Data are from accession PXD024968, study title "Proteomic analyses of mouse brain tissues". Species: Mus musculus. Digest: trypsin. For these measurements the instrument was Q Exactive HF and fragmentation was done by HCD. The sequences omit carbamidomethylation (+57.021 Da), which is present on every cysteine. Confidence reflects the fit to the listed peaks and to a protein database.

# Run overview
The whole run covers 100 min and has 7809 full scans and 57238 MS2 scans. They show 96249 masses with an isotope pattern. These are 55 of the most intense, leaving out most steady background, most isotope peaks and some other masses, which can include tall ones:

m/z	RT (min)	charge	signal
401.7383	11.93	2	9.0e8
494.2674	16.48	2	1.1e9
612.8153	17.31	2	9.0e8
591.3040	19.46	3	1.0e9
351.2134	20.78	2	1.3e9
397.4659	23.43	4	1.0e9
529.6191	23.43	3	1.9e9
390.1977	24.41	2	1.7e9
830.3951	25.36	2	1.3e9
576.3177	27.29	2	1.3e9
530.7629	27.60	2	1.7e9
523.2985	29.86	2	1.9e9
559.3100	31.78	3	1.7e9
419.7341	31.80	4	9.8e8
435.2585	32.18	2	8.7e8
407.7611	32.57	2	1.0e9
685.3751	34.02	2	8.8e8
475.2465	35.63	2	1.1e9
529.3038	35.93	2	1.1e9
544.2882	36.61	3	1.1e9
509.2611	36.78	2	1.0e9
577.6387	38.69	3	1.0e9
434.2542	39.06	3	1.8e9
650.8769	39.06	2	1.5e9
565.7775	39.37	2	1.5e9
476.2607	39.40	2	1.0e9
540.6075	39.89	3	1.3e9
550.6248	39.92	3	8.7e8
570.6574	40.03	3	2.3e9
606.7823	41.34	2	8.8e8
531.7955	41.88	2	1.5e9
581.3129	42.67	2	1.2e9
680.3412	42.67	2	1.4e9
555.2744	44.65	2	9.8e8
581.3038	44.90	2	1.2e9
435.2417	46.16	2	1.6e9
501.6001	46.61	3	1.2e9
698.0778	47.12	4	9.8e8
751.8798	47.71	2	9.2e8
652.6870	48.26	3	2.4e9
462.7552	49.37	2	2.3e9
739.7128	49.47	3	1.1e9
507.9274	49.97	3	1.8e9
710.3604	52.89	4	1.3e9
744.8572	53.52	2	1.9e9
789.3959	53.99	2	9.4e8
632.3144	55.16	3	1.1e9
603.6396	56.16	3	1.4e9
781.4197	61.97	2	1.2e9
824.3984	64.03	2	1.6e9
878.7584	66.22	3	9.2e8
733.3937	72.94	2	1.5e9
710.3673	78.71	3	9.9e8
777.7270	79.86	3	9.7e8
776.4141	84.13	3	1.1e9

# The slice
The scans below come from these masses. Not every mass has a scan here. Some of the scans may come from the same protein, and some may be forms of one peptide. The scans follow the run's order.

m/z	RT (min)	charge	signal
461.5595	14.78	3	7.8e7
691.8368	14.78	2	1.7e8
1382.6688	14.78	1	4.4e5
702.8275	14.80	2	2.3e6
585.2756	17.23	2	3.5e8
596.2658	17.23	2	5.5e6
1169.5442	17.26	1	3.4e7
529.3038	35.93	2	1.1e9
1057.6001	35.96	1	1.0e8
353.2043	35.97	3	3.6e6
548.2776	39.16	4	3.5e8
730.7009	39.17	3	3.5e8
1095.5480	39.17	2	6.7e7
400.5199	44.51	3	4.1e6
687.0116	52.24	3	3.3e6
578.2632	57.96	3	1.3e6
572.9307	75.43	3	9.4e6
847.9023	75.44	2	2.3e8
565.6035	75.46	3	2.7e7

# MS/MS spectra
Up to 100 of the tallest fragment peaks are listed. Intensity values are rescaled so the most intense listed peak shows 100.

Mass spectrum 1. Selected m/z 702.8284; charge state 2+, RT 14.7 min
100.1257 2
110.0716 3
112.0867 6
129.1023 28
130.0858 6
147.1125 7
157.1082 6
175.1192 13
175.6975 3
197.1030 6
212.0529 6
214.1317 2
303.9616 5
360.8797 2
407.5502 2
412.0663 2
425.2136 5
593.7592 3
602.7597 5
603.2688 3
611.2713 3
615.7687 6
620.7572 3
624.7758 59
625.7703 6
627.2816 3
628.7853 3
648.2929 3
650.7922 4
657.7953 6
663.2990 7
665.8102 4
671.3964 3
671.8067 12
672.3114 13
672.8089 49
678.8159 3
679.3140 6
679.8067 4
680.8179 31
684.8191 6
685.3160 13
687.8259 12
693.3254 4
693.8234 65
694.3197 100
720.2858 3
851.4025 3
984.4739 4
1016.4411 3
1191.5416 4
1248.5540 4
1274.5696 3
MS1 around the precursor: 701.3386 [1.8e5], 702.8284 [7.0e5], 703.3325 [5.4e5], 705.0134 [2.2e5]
Fragment ions: y1 = 175.1192, y3 = 425.2136, y5 = 611.2713, y10 = 1191.5416, b2 = 214.1317, b8 = 851.4025, b11^2 = 615.7687, y1-18 = 157.1082, y11-17^2 = 665.8102, b2-17 = 197.1030, prec-18^2 = 693.8234, prec-17^2 = 694.3197, immonium R-17 = 112.0867
Plausible peptides:
1. GRLQTESGEYSR with a sodium ion in place of a proton (+21.982 Da) (unlocalised) - 40%
Protein: Myosin-1 (Myh1, Q5SX40), if the peptide is right

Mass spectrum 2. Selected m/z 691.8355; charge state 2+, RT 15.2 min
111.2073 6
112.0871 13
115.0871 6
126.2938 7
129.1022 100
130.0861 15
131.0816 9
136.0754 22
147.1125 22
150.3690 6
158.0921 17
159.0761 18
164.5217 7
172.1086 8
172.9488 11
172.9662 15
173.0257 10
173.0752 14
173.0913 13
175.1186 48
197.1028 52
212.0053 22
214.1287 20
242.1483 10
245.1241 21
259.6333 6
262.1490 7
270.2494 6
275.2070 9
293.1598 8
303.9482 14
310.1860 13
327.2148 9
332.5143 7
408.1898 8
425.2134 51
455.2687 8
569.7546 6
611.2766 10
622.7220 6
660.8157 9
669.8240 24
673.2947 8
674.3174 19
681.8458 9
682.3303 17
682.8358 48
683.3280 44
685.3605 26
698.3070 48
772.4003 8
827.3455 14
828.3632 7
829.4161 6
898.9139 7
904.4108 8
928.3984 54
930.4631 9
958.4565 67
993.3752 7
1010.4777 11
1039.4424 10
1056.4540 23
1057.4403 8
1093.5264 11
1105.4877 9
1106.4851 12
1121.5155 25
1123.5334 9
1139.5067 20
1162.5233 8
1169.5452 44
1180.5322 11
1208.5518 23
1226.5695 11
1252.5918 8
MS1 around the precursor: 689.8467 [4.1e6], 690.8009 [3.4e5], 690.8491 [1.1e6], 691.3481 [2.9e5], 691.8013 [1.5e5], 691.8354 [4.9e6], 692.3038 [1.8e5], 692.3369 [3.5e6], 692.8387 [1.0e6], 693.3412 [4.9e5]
Fragment ions: y1 = 175.1186, y2 = 262.1490, y3 = 425.2134, y5 = 611.2766, y6 = 698.3070, y7 = 827.3455, y8 = 928.3984, y9 = 1056.4540, y10 = 1169.5452, b2 = 214.1287, b3 = 327.2148, b4 = 455.2687, b6 = 685.3605, b7 = 772.4003, b8 = 829.4161, b9 = 958.4565, b10 = 1121.5155, b11 = 1208.5518, y1-17 = 158.0921, y2-17 = 245.1241, y3-17 = 408.1898, y9-17 = 1039.4424, b2-17 = 197.1028, b3-17 = 310.1860, a9 = 930.4631, a10 = 1093.5264, prec-18^2 = 682.8358, prec-17^2 = 683.3280, internal LQ = 242.1483, immonium R-17 = 112.0871, immonium Y = 136.0754
Plausible peptides:
1. GRLQTESGEYSR - 99%
Protein: Myosin-1 (Myh1, Q5SX40)

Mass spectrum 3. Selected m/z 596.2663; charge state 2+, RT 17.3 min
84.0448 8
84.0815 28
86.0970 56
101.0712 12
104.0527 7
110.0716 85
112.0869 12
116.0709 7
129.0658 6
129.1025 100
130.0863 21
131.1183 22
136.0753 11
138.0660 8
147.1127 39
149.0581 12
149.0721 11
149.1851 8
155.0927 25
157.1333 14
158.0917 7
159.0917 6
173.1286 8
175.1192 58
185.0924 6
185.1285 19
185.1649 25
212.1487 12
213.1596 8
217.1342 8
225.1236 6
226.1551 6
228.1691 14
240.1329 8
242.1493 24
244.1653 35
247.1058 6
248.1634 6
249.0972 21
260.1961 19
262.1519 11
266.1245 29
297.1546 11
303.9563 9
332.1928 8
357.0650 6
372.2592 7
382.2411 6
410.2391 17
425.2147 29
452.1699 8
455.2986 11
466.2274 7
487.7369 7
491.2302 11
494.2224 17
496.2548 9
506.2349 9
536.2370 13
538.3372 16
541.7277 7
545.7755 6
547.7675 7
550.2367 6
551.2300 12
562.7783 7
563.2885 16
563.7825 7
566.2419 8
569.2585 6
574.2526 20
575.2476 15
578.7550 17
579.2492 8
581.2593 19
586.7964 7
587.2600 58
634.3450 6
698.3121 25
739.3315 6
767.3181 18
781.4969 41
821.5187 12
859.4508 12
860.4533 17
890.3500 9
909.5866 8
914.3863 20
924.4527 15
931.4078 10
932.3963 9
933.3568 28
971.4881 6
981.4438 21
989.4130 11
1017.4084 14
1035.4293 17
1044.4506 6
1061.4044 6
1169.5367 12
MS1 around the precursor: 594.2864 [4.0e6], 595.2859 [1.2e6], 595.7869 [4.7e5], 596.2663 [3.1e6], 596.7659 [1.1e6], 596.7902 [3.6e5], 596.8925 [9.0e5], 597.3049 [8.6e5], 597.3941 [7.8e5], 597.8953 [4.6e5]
Compared with scan 2, this peptide measures about 191.14 Da lighter. Shared peaks include scan 2's y1, y2, y3 and y6. Shifted by that mass: that scan's b6 to 494.2224 (b4 here), b7 to 581.2593 (b5 here), b9 to 767.3181 (b7 here), b11 to 1017.4084 (b9 here).
Fragment ions: y1 = 175.1192, y2 = 262.1519, y3 = 425.2147, y6 = 698.3121, b2 = 242.1493, b4 = 494.2224, b5 = 581.2593, b7 = 767.3181, b9 = 1017.4084, y1-17 = 158.0917, y8-17 = 933.3568, y9-17 = 1061.4044, b2-17 = 225.1236, a4 = 466.2274, a9 = 989.4130, prec-18^2 = 587.2600, immonium E-18 = 84.0448, immonium L/I = 86.0970, immonium Q = 101.0712, immonium R-17 = 112.0869, immonium Y = 136.0753
Plausible peptides:
1. LQTESGEYSR plus a sodium ion in place of a proton (+21.982 Da), site not determined - 90%
Protein: Myosin-1 (Myh1, Q5SX40)

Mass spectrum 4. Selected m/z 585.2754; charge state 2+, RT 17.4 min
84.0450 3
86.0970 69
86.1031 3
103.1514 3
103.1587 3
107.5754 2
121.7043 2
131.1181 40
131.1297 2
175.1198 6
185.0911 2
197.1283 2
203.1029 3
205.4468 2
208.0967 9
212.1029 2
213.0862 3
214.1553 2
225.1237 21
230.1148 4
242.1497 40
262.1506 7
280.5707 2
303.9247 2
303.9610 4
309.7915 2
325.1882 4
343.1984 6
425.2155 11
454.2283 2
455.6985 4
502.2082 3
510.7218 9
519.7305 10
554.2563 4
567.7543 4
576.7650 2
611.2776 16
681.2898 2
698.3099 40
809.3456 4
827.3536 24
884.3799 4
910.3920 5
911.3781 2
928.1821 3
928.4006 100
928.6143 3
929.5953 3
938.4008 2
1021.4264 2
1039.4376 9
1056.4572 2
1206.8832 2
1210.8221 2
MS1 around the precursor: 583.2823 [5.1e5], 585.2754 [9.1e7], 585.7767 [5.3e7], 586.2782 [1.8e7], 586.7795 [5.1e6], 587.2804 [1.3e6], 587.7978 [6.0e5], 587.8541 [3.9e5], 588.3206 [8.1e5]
Compared with scan 3, the neutral mass is about 21.98 Da lighter. The peaks in common include scan 3's b2, y1, y2, y3 and y6.
Fragment ions: y1 = 175.1198, y2 = 262.1506, y3 = 425.2155, y4 = 554.2563, y5 = 611.2776, y6 = 698.3099, y7 = 827.3536, y8 = 928.4006, y9 = 1056.4572, b2 = 242.1497, b3 = 343.1984, y6-17 = 681.2898, y7-18 = 809.3456, y8-18 = 910.3920, y8-17 = 911.3781, y8-18^2 = 455.6985, y9-17 = 1039.4376, y9-18^2 = 519.7305, b2-17 = 225.1237, b3-18 = 325.1882, b4-18 = 454.2283, a2 = 214.1553, prec-17^2 = 576.7650, internal QT-18 = 212.1029, internal QT = 230.1148, immonium E-18 = 84.0450, immonium L/I = 86.0970
Plausible peptides:
1. LQTESGEYSR - 99%
Protein: Myosin-1 (Myh1, Q5SX40)

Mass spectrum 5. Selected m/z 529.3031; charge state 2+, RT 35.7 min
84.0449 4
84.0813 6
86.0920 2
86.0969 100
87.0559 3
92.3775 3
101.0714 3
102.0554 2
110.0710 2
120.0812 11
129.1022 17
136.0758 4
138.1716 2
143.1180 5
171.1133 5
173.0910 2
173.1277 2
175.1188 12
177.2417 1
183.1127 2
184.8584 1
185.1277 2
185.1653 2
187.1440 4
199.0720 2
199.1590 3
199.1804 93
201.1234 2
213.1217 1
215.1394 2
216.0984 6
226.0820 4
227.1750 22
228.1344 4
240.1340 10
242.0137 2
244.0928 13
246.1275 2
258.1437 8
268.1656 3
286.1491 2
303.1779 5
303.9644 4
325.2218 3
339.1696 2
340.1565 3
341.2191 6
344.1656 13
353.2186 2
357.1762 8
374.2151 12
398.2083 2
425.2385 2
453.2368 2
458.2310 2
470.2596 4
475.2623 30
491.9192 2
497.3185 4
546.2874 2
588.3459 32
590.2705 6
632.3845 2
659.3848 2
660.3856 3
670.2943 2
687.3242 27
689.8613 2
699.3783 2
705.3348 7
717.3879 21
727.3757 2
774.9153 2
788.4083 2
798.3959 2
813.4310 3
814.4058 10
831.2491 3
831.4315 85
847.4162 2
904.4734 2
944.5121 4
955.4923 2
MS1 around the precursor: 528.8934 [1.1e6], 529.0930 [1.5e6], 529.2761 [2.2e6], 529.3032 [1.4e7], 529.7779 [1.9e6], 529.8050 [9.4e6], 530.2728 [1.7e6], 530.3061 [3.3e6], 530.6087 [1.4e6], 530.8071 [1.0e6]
Fragment ions: y1 = 175.1188, y2 = 303.1779, y3 = 374.2151, y4 = 475.2623, y5 = 588.3459, y6 = 717.3879, y7 = 831.4315, y8 = 944.5121, b2 = 227.1750, b3 = 341.2191, b4 = 470.2596, y2-17 = 286.1491, y4-17 = 458.2310, y6-18 = 699.3783, y7-17 = 814.4058, b4-17 = 453.2368, a2 = 199.1804, internal TA = 173.0910, internal LT-28 = 187.1440, internal LT = 215.1394, internal NE-28 = 216.0984, internal NE-18 = 226.0820, internal IN = 228.1344, internal NE = 244.0928, internal INE = 357.1762, immonium E-18 = 84.0449, immonium L/I = 86.0969, immonium N = 87.0559, immonium Q = 101.0714, immonium E = 102.0554
Plausible peptides:
1. LINELTAQR - 99%
Protein: Myosin-1 (Myh1, Q5SX40) (or a close relative)

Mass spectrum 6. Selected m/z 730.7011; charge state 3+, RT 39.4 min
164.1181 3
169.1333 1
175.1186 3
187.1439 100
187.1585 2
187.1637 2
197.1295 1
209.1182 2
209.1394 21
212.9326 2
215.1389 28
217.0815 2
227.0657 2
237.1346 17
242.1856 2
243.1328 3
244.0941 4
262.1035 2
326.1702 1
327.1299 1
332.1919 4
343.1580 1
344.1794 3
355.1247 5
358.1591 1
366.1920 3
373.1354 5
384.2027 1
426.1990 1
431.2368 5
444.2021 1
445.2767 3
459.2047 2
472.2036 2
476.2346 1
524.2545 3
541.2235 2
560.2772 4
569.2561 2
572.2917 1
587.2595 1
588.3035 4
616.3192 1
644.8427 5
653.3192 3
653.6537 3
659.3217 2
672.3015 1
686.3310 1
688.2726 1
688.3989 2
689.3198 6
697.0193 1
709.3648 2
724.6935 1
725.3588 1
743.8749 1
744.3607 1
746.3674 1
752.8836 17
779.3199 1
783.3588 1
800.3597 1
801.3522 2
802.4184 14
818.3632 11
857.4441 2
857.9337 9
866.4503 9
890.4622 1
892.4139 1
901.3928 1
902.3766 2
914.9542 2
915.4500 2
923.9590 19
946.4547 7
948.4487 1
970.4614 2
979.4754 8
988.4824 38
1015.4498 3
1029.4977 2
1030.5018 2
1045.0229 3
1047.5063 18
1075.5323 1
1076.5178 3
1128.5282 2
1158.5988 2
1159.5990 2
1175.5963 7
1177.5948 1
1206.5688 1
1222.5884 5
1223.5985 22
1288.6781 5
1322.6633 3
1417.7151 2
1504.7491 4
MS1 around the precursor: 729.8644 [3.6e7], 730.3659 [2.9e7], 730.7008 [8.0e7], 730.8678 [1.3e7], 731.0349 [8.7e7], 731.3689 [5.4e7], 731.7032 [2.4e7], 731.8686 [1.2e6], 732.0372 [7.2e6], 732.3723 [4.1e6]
Fragment ions: y1 = 175.1186, y3 = 431.2368, y4 = 560.2772, y5 = 689.3198, y6 = 818.3632, y7 = 946.4547, y8 = 1047.5063, y8^2 = 524.2545, y9 = 1175.5963, y9^2 = 588.3035, y10 = 1288.6781, y10^2 = 644.8427, y11 = 1417.7151, y11^2 = 709.3648, y12 = 1504.7491, y12^2 = 752.8836, y13^2 = 802.4184, y14^2 = 866.4503, y15^2 = 923.9590, y16^2 = 988.4824, y16^3 = 659.3217, y17^2 = 1045.0229, y17^3 = 697.0193, b2 = 215.1389, b3 = 344.1794, b4 = 459.2047, b5 = 587.2595, b6 = 686.3310, b10^2 = 572.2917, y5-17 = 672.3015, y6-18 = 800.3597, y8-18 = 1029.4977, y12-18^2 = 743.8749, y12-17^2 = 744.3607, y14-18^2 = 857.4441, y14-17^2 = 857.9337, y15-18^2 = 914.9542, y15-17^2 = 915.4500, y16-18^2 = 979.4754, b2-18 = 197.1295, b3-18 = 326.1702, b5-18 = 569.2561, a2 = 187.1439, prec-18^3 = 724.6935, internal SE = 217.0815, internal LK = 242.1856, internal LE = 243.1328, internal DQ = 244.0941, internal DQV = 343.1580, internal EDQ-18 = 355.1247, internal LED = 358.1591, internal EDQ = 373.1354, internal EDQV = 472.2036
Plausible peptides:
1. TLEDQVSELKTKEEEQQR - 99%
Protein: Myosin-1 (Myh1, Q5SX40)

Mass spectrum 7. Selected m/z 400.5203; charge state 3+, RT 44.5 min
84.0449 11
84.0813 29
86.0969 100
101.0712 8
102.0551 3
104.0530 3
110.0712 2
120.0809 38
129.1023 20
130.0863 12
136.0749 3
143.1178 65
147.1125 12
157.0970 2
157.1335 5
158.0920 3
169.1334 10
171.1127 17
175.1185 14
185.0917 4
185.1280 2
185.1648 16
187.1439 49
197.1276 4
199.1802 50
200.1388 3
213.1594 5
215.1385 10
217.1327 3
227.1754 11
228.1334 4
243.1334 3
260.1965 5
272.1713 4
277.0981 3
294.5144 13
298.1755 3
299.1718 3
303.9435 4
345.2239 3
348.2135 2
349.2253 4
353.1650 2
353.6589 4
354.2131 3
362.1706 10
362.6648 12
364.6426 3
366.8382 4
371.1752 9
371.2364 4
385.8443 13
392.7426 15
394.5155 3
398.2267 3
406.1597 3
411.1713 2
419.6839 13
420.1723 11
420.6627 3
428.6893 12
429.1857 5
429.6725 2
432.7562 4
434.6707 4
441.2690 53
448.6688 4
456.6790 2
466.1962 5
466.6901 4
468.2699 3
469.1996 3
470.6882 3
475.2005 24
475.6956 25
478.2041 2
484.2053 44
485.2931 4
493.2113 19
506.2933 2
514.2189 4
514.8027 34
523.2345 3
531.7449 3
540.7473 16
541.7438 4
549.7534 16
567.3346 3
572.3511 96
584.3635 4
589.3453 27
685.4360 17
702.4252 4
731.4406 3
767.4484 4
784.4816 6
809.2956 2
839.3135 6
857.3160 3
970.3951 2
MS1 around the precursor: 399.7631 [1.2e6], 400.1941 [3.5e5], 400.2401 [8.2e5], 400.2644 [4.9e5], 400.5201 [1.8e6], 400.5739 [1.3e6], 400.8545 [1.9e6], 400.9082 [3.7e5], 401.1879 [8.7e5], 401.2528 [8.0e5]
Fragment ions: -
Plausible peptides: not identified

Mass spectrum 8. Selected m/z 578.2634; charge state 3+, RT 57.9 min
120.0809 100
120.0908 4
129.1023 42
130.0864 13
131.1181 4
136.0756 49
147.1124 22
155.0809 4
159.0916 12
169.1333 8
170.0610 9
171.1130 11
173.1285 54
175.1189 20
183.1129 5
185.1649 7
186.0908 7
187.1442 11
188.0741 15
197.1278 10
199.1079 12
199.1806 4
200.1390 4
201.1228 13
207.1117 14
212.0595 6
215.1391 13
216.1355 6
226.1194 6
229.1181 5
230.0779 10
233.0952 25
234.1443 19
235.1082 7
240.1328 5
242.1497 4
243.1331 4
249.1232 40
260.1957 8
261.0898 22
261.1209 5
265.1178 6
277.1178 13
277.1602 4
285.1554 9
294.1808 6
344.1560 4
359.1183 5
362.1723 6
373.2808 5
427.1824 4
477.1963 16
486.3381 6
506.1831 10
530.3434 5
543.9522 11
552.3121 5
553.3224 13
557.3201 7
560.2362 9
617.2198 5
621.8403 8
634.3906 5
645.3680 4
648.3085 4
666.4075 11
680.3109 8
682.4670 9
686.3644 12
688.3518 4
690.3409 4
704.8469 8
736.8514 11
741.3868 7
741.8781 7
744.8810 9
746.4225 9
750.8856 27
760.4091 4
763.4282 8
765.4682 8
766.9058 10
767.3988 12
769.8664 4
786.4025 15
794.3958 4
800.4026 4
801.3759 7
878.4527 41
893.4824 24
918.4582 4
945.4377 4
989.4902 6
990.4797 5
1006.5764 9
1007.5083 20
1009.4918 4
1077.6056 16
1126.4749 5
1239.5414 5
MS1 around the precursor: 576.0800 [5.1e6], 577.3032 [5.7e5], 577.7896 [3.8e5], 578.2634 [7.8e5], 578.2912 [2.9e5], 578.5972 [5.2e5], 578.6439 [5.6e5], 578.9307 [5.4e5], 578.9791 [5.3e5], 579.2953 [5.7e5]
Fragment ions: y1 = 147.1124, y2 = 234.1443, y8 = 945.4377, y12^2 = 680.3109, y13^2 = 736.8514, y14^2 = 801.3759, b2 = 261.0898, y1-18 = 129.1023, y1-17 = 130.0864, y2-18 = 216.1355, y4-17^2 = 215.1391, y12-64^2 = 648.3085, a2 = 233.0952
Plausible peptides:
1. MEIDDLASNM[Oxidation]EVISK with a sodium ion in place of a proton (+21.982 Da); the site is not settled - 40%
Protein: Myosin-1 (Myh1, Q5SX40), if the peptide is right

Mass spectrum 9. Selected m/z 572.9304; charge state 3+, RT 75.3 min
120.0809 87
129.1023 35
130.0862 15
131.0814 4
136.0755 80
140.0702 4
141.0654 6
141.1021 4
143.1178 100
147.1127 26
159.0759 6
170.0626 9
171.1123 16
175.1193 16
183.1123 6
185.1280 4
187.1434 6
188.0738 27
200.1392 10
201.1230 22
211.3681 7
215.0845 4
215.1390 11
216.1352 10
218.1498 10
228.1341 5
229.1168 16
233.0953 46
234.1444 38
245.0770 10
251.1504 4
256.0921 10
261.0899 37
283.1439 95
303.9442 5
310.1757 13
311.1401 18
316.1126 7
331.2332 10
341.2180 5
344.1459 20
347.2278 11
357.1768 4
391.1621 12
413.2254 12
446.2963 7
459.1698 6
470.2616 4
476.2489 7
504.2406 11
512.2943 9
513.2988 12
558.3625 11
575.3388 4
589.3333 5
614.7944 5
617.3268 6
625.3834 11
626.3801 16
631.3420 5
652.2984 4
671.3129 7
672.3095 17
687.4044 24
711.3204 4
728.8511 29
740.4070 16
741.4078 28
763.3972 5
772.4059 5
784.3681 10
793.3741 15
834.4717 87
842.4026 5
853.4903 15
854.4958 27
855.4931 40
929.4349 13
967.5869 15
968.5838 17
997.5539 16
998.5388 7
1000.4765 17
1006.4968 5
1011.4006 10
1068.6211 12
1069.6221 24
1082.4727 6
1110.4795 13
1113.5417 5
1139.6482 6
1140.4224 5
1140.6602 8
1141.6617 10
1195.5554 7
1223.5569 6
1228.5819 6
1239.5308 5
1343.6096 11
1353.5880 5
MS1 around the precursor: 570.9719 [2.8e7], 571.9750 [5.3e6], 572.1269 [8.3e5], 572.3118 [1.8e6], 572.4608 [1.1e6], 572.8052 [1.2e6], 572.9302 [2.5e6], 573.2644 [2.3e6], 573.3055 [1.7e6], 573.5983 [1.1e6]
Fragment ions: -
Plausible peptides: none found

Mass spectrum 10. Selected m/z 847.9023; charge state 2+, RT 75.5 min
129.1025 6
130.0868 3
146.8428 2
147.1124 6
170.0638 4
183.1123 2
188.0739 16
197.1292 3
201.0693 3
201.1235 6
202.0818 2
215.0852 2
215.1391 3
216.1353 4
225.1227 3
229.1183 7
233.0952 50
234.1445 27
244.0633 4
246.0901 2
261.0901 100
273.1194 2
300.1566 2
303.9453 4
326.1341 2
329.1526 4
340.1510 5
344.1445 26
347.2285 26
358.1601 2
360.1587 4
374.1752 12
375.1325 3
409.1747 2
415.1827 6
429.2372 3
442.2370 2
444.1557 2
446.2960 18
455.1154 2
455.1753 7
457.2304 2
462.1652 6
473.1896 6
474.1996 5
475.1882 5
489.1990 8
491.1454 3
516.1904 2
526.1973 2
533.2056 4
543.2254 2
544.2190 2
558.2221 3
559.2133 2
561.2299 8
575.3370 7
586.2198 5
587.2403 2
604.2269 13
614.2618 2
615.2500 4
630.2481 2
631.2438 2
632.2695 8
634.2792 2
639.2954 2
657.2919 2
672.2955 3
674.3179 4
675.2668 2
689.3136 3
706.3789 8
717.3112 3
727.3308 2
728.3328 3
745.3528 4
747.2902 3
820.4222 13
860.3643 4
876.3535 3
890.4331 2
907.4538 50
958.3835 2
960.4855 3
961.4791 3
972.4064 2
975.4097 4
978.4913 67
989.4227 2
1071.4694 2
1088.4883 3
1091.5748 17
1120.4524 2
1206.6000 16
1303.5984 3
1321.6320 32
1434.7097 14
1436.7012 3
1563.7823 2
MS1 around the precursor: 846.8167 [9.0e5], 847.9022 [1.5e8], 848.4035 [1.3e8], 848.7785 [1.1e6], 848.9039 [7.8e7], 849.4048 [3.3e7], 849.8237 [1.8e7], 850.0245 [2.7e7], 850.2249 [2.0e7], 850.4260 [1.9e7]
Fragment ions: y1 = 147.1124, y2 = 234.1445, y3 = 347.2285, y4 = 446.2960, y5 = 575.3370, y6 = 706.3789, y7 = 820.4222, y8 = 907.4538, y9 = 978.4913, y10 = 1091.5748, y11 = 1206.6000, y12 = 1321.6320, y13 = 1434.7097, b2 = 261.0901, b3 = 374.1752, b4 = 489.1990, b5 = 604.2269, b6 = 717.3112, b9 = 989.4227, y1-18 = 129.1025, y1-17 = 130.0868, y2-18 = 216.1353, y8-17 = 890.4331, y9-18 = 960.4855, b5-18 = 586.2198, a2 = 233.0952, a6 = 689.3136, internal IS-18 = 183.1123, internal IS = 201.1235, internal SN = 202.0818, internal ID = 229.1183, internal NM = 246.0901, internal ASN = 273.1194, internal DLA = 300.1566, internal EID-18 = 340.1510, internal IDD = 344.1445, internal EID = 358.1601, internal MEV = 360.1587, internal NME = 375.1325, internal DDLA = 415.1827, internal IDDL = 457.2304, internal SNME = 462.1652, internal EIDD = 473.1896, internal NMEV = 474.1996
Plausible peptides:
1. MEIDDLASNMEVISK - 99%
Protein: Myosin-1 (Myh1, Q5SX40)

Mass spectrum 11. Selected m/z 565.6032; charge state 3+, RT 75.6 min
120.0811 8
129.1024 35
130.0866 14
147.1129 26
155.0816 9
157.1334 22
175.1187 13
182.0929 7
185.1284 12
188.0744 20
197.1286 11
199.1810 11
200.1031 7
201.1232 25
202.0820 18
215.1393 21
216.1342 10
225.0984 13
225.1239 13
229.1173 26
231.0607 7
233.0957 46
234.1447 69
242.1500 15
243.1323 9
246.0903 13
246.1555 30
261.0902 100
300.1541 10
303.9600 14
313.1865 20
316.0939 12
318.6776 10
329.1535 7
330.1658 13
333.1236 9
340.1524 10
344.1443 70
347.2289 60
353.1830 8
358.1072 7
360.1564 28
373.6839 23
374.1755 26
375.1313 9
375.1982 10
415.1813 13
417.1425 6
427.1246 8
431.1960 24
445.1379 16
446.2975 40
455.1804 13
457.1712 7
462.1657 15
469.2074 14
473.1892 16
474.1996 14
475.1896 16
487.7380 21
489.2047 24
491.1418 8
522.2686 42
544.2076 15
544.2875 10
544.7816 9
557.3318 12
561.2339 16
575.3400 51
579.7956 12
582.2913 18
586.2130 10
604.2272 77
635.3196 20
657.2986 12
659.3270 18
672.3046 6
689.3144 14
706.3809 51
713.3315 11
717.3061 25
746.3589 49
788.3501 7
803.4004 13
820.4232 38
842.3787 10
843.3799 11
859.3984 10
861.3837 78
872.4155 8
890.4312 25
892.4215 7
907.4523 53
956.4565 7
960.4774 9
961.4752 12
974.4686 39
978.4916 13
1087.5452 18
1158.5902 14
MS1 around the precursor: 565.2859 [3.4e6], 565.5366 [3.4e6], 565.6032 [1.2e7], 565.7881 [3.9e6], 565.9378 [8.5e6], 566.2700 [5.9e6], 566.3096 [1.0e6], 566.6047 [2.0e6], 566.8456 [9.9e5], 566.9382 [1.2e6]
Same neutral mass as scan 10, at another charge and at about the same time. Recurring here: scan 10's y2, y3, y4, y5, y6, y7, y8 and y9.
Fragment ions: y1 = 147.1129, y2 = 234.1447, y3 = 347.2289, y4 = 446.2975, y5 = 575.3400, y6 = 706.3809, y7 = 820.4232, y8 = 907.4523, y9 = 978.4916, b2 = 261.0902, b3 = 374.1755, b4 = 489.2047, b5 = 604.2272, b6 = 717.3061, b7 = 788.3501, y1-18 = 129.1024, y1-17 = 130.0866, y2-18 = 216.1342, y4-17^2 = 215.1393, y5-18 = 557.3318, y7-17 = 803.4004, y8-17 = 890.4312, y9-18 = 960.4774, b5-18 = 586.2130, a2 = 233.0957, a6 = 689.3144, internal LA-28 = 157.1334, internal LA = 185.1284, internal IS = 201.1232, internal SN = 202.0820, internal EI-18 = 225.1239, internal ID = 229.1173, internal DD = 231.0607, internal EI = 243.1323, internal NM = 246.0903, internal DLA = 300.1541, internal SNM = 333.1236, internal IDD = 344.1443, internal MEV = 360.1564, internal NME = 375.1313, internal DDLA = 415.1813, internal SNME = 462.1657, internal EIDD = 473.1892, internal NMEV = 474.1996
Plausible peptides:
1. MEIDDLASNMEVISK - 99%
Protein: Myosin-1 (Myh1, Q5SX40)

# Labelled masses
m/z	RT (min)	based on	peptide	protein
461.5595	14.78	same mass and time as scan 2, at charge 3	GRLQTESGEYSR	Myh1
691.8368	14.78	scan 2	GRLQTESGEYSR	Myh1
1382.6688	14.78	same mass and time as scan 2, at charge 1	GRLQTESGEYSR	Myh1
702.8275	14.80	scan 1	GRLQTESGEYSR with a sodium ion in place of a proton (+21.982 Da); the site is not settled (only a guess)	Myh1, if the peptide is right
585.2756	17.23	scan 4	LQTESGEYSR	Myh1
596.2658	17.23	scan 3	LQTESGEYSR with a sodium ion in place of a proton (+21.982 Da) (unlocalised)	Myh1
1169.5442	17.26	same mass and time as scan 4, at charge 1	LQTESGEYSR	Myh1
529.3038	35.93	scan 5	LINELTAQR	Myh1 (or a close relative)
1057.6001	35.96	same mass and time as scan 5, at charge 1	LINELTAQR	Myh1 (or a close relative)
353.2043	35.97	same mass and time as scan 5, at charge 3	LINELTAQR	Myh1 (or a close relative)
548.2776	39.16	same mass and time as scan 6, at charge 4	TLEDQVSELKTKEEEQQR	Myh1
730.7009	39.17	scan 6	TLEDQVSELKTKEEEQQR	Myh1
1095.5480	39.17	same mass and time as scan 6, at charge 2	TLEDQVSELKTKEEEQQR	Myh1
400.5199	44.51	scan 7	unknown	-
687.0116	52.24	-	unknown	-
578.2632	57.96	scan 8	MEIDDLASNM[Oxidation]EVISK plus a sodium ion in place of a proton (+21.982 Da), site not determined (only a guess)	Myh1, if the peptide is right
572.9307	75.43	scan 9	unknown	-
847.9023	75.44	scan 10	MEIDDLASNMEVISK	Myh1
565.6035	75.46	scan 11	MEIDDLASNMEVISK	Myh1

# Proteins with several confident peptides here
- Scans 2, 3, 4, 5, 6, 10 and 11: 5 peptides of Myosin-1 (Myh1, Q5SX40). These scans cover residues 1233-1247 and 1258-1296 of its 1942 residues. 1 of the peptides could also come from a close relative. Scans 1 and 8 may belong here too.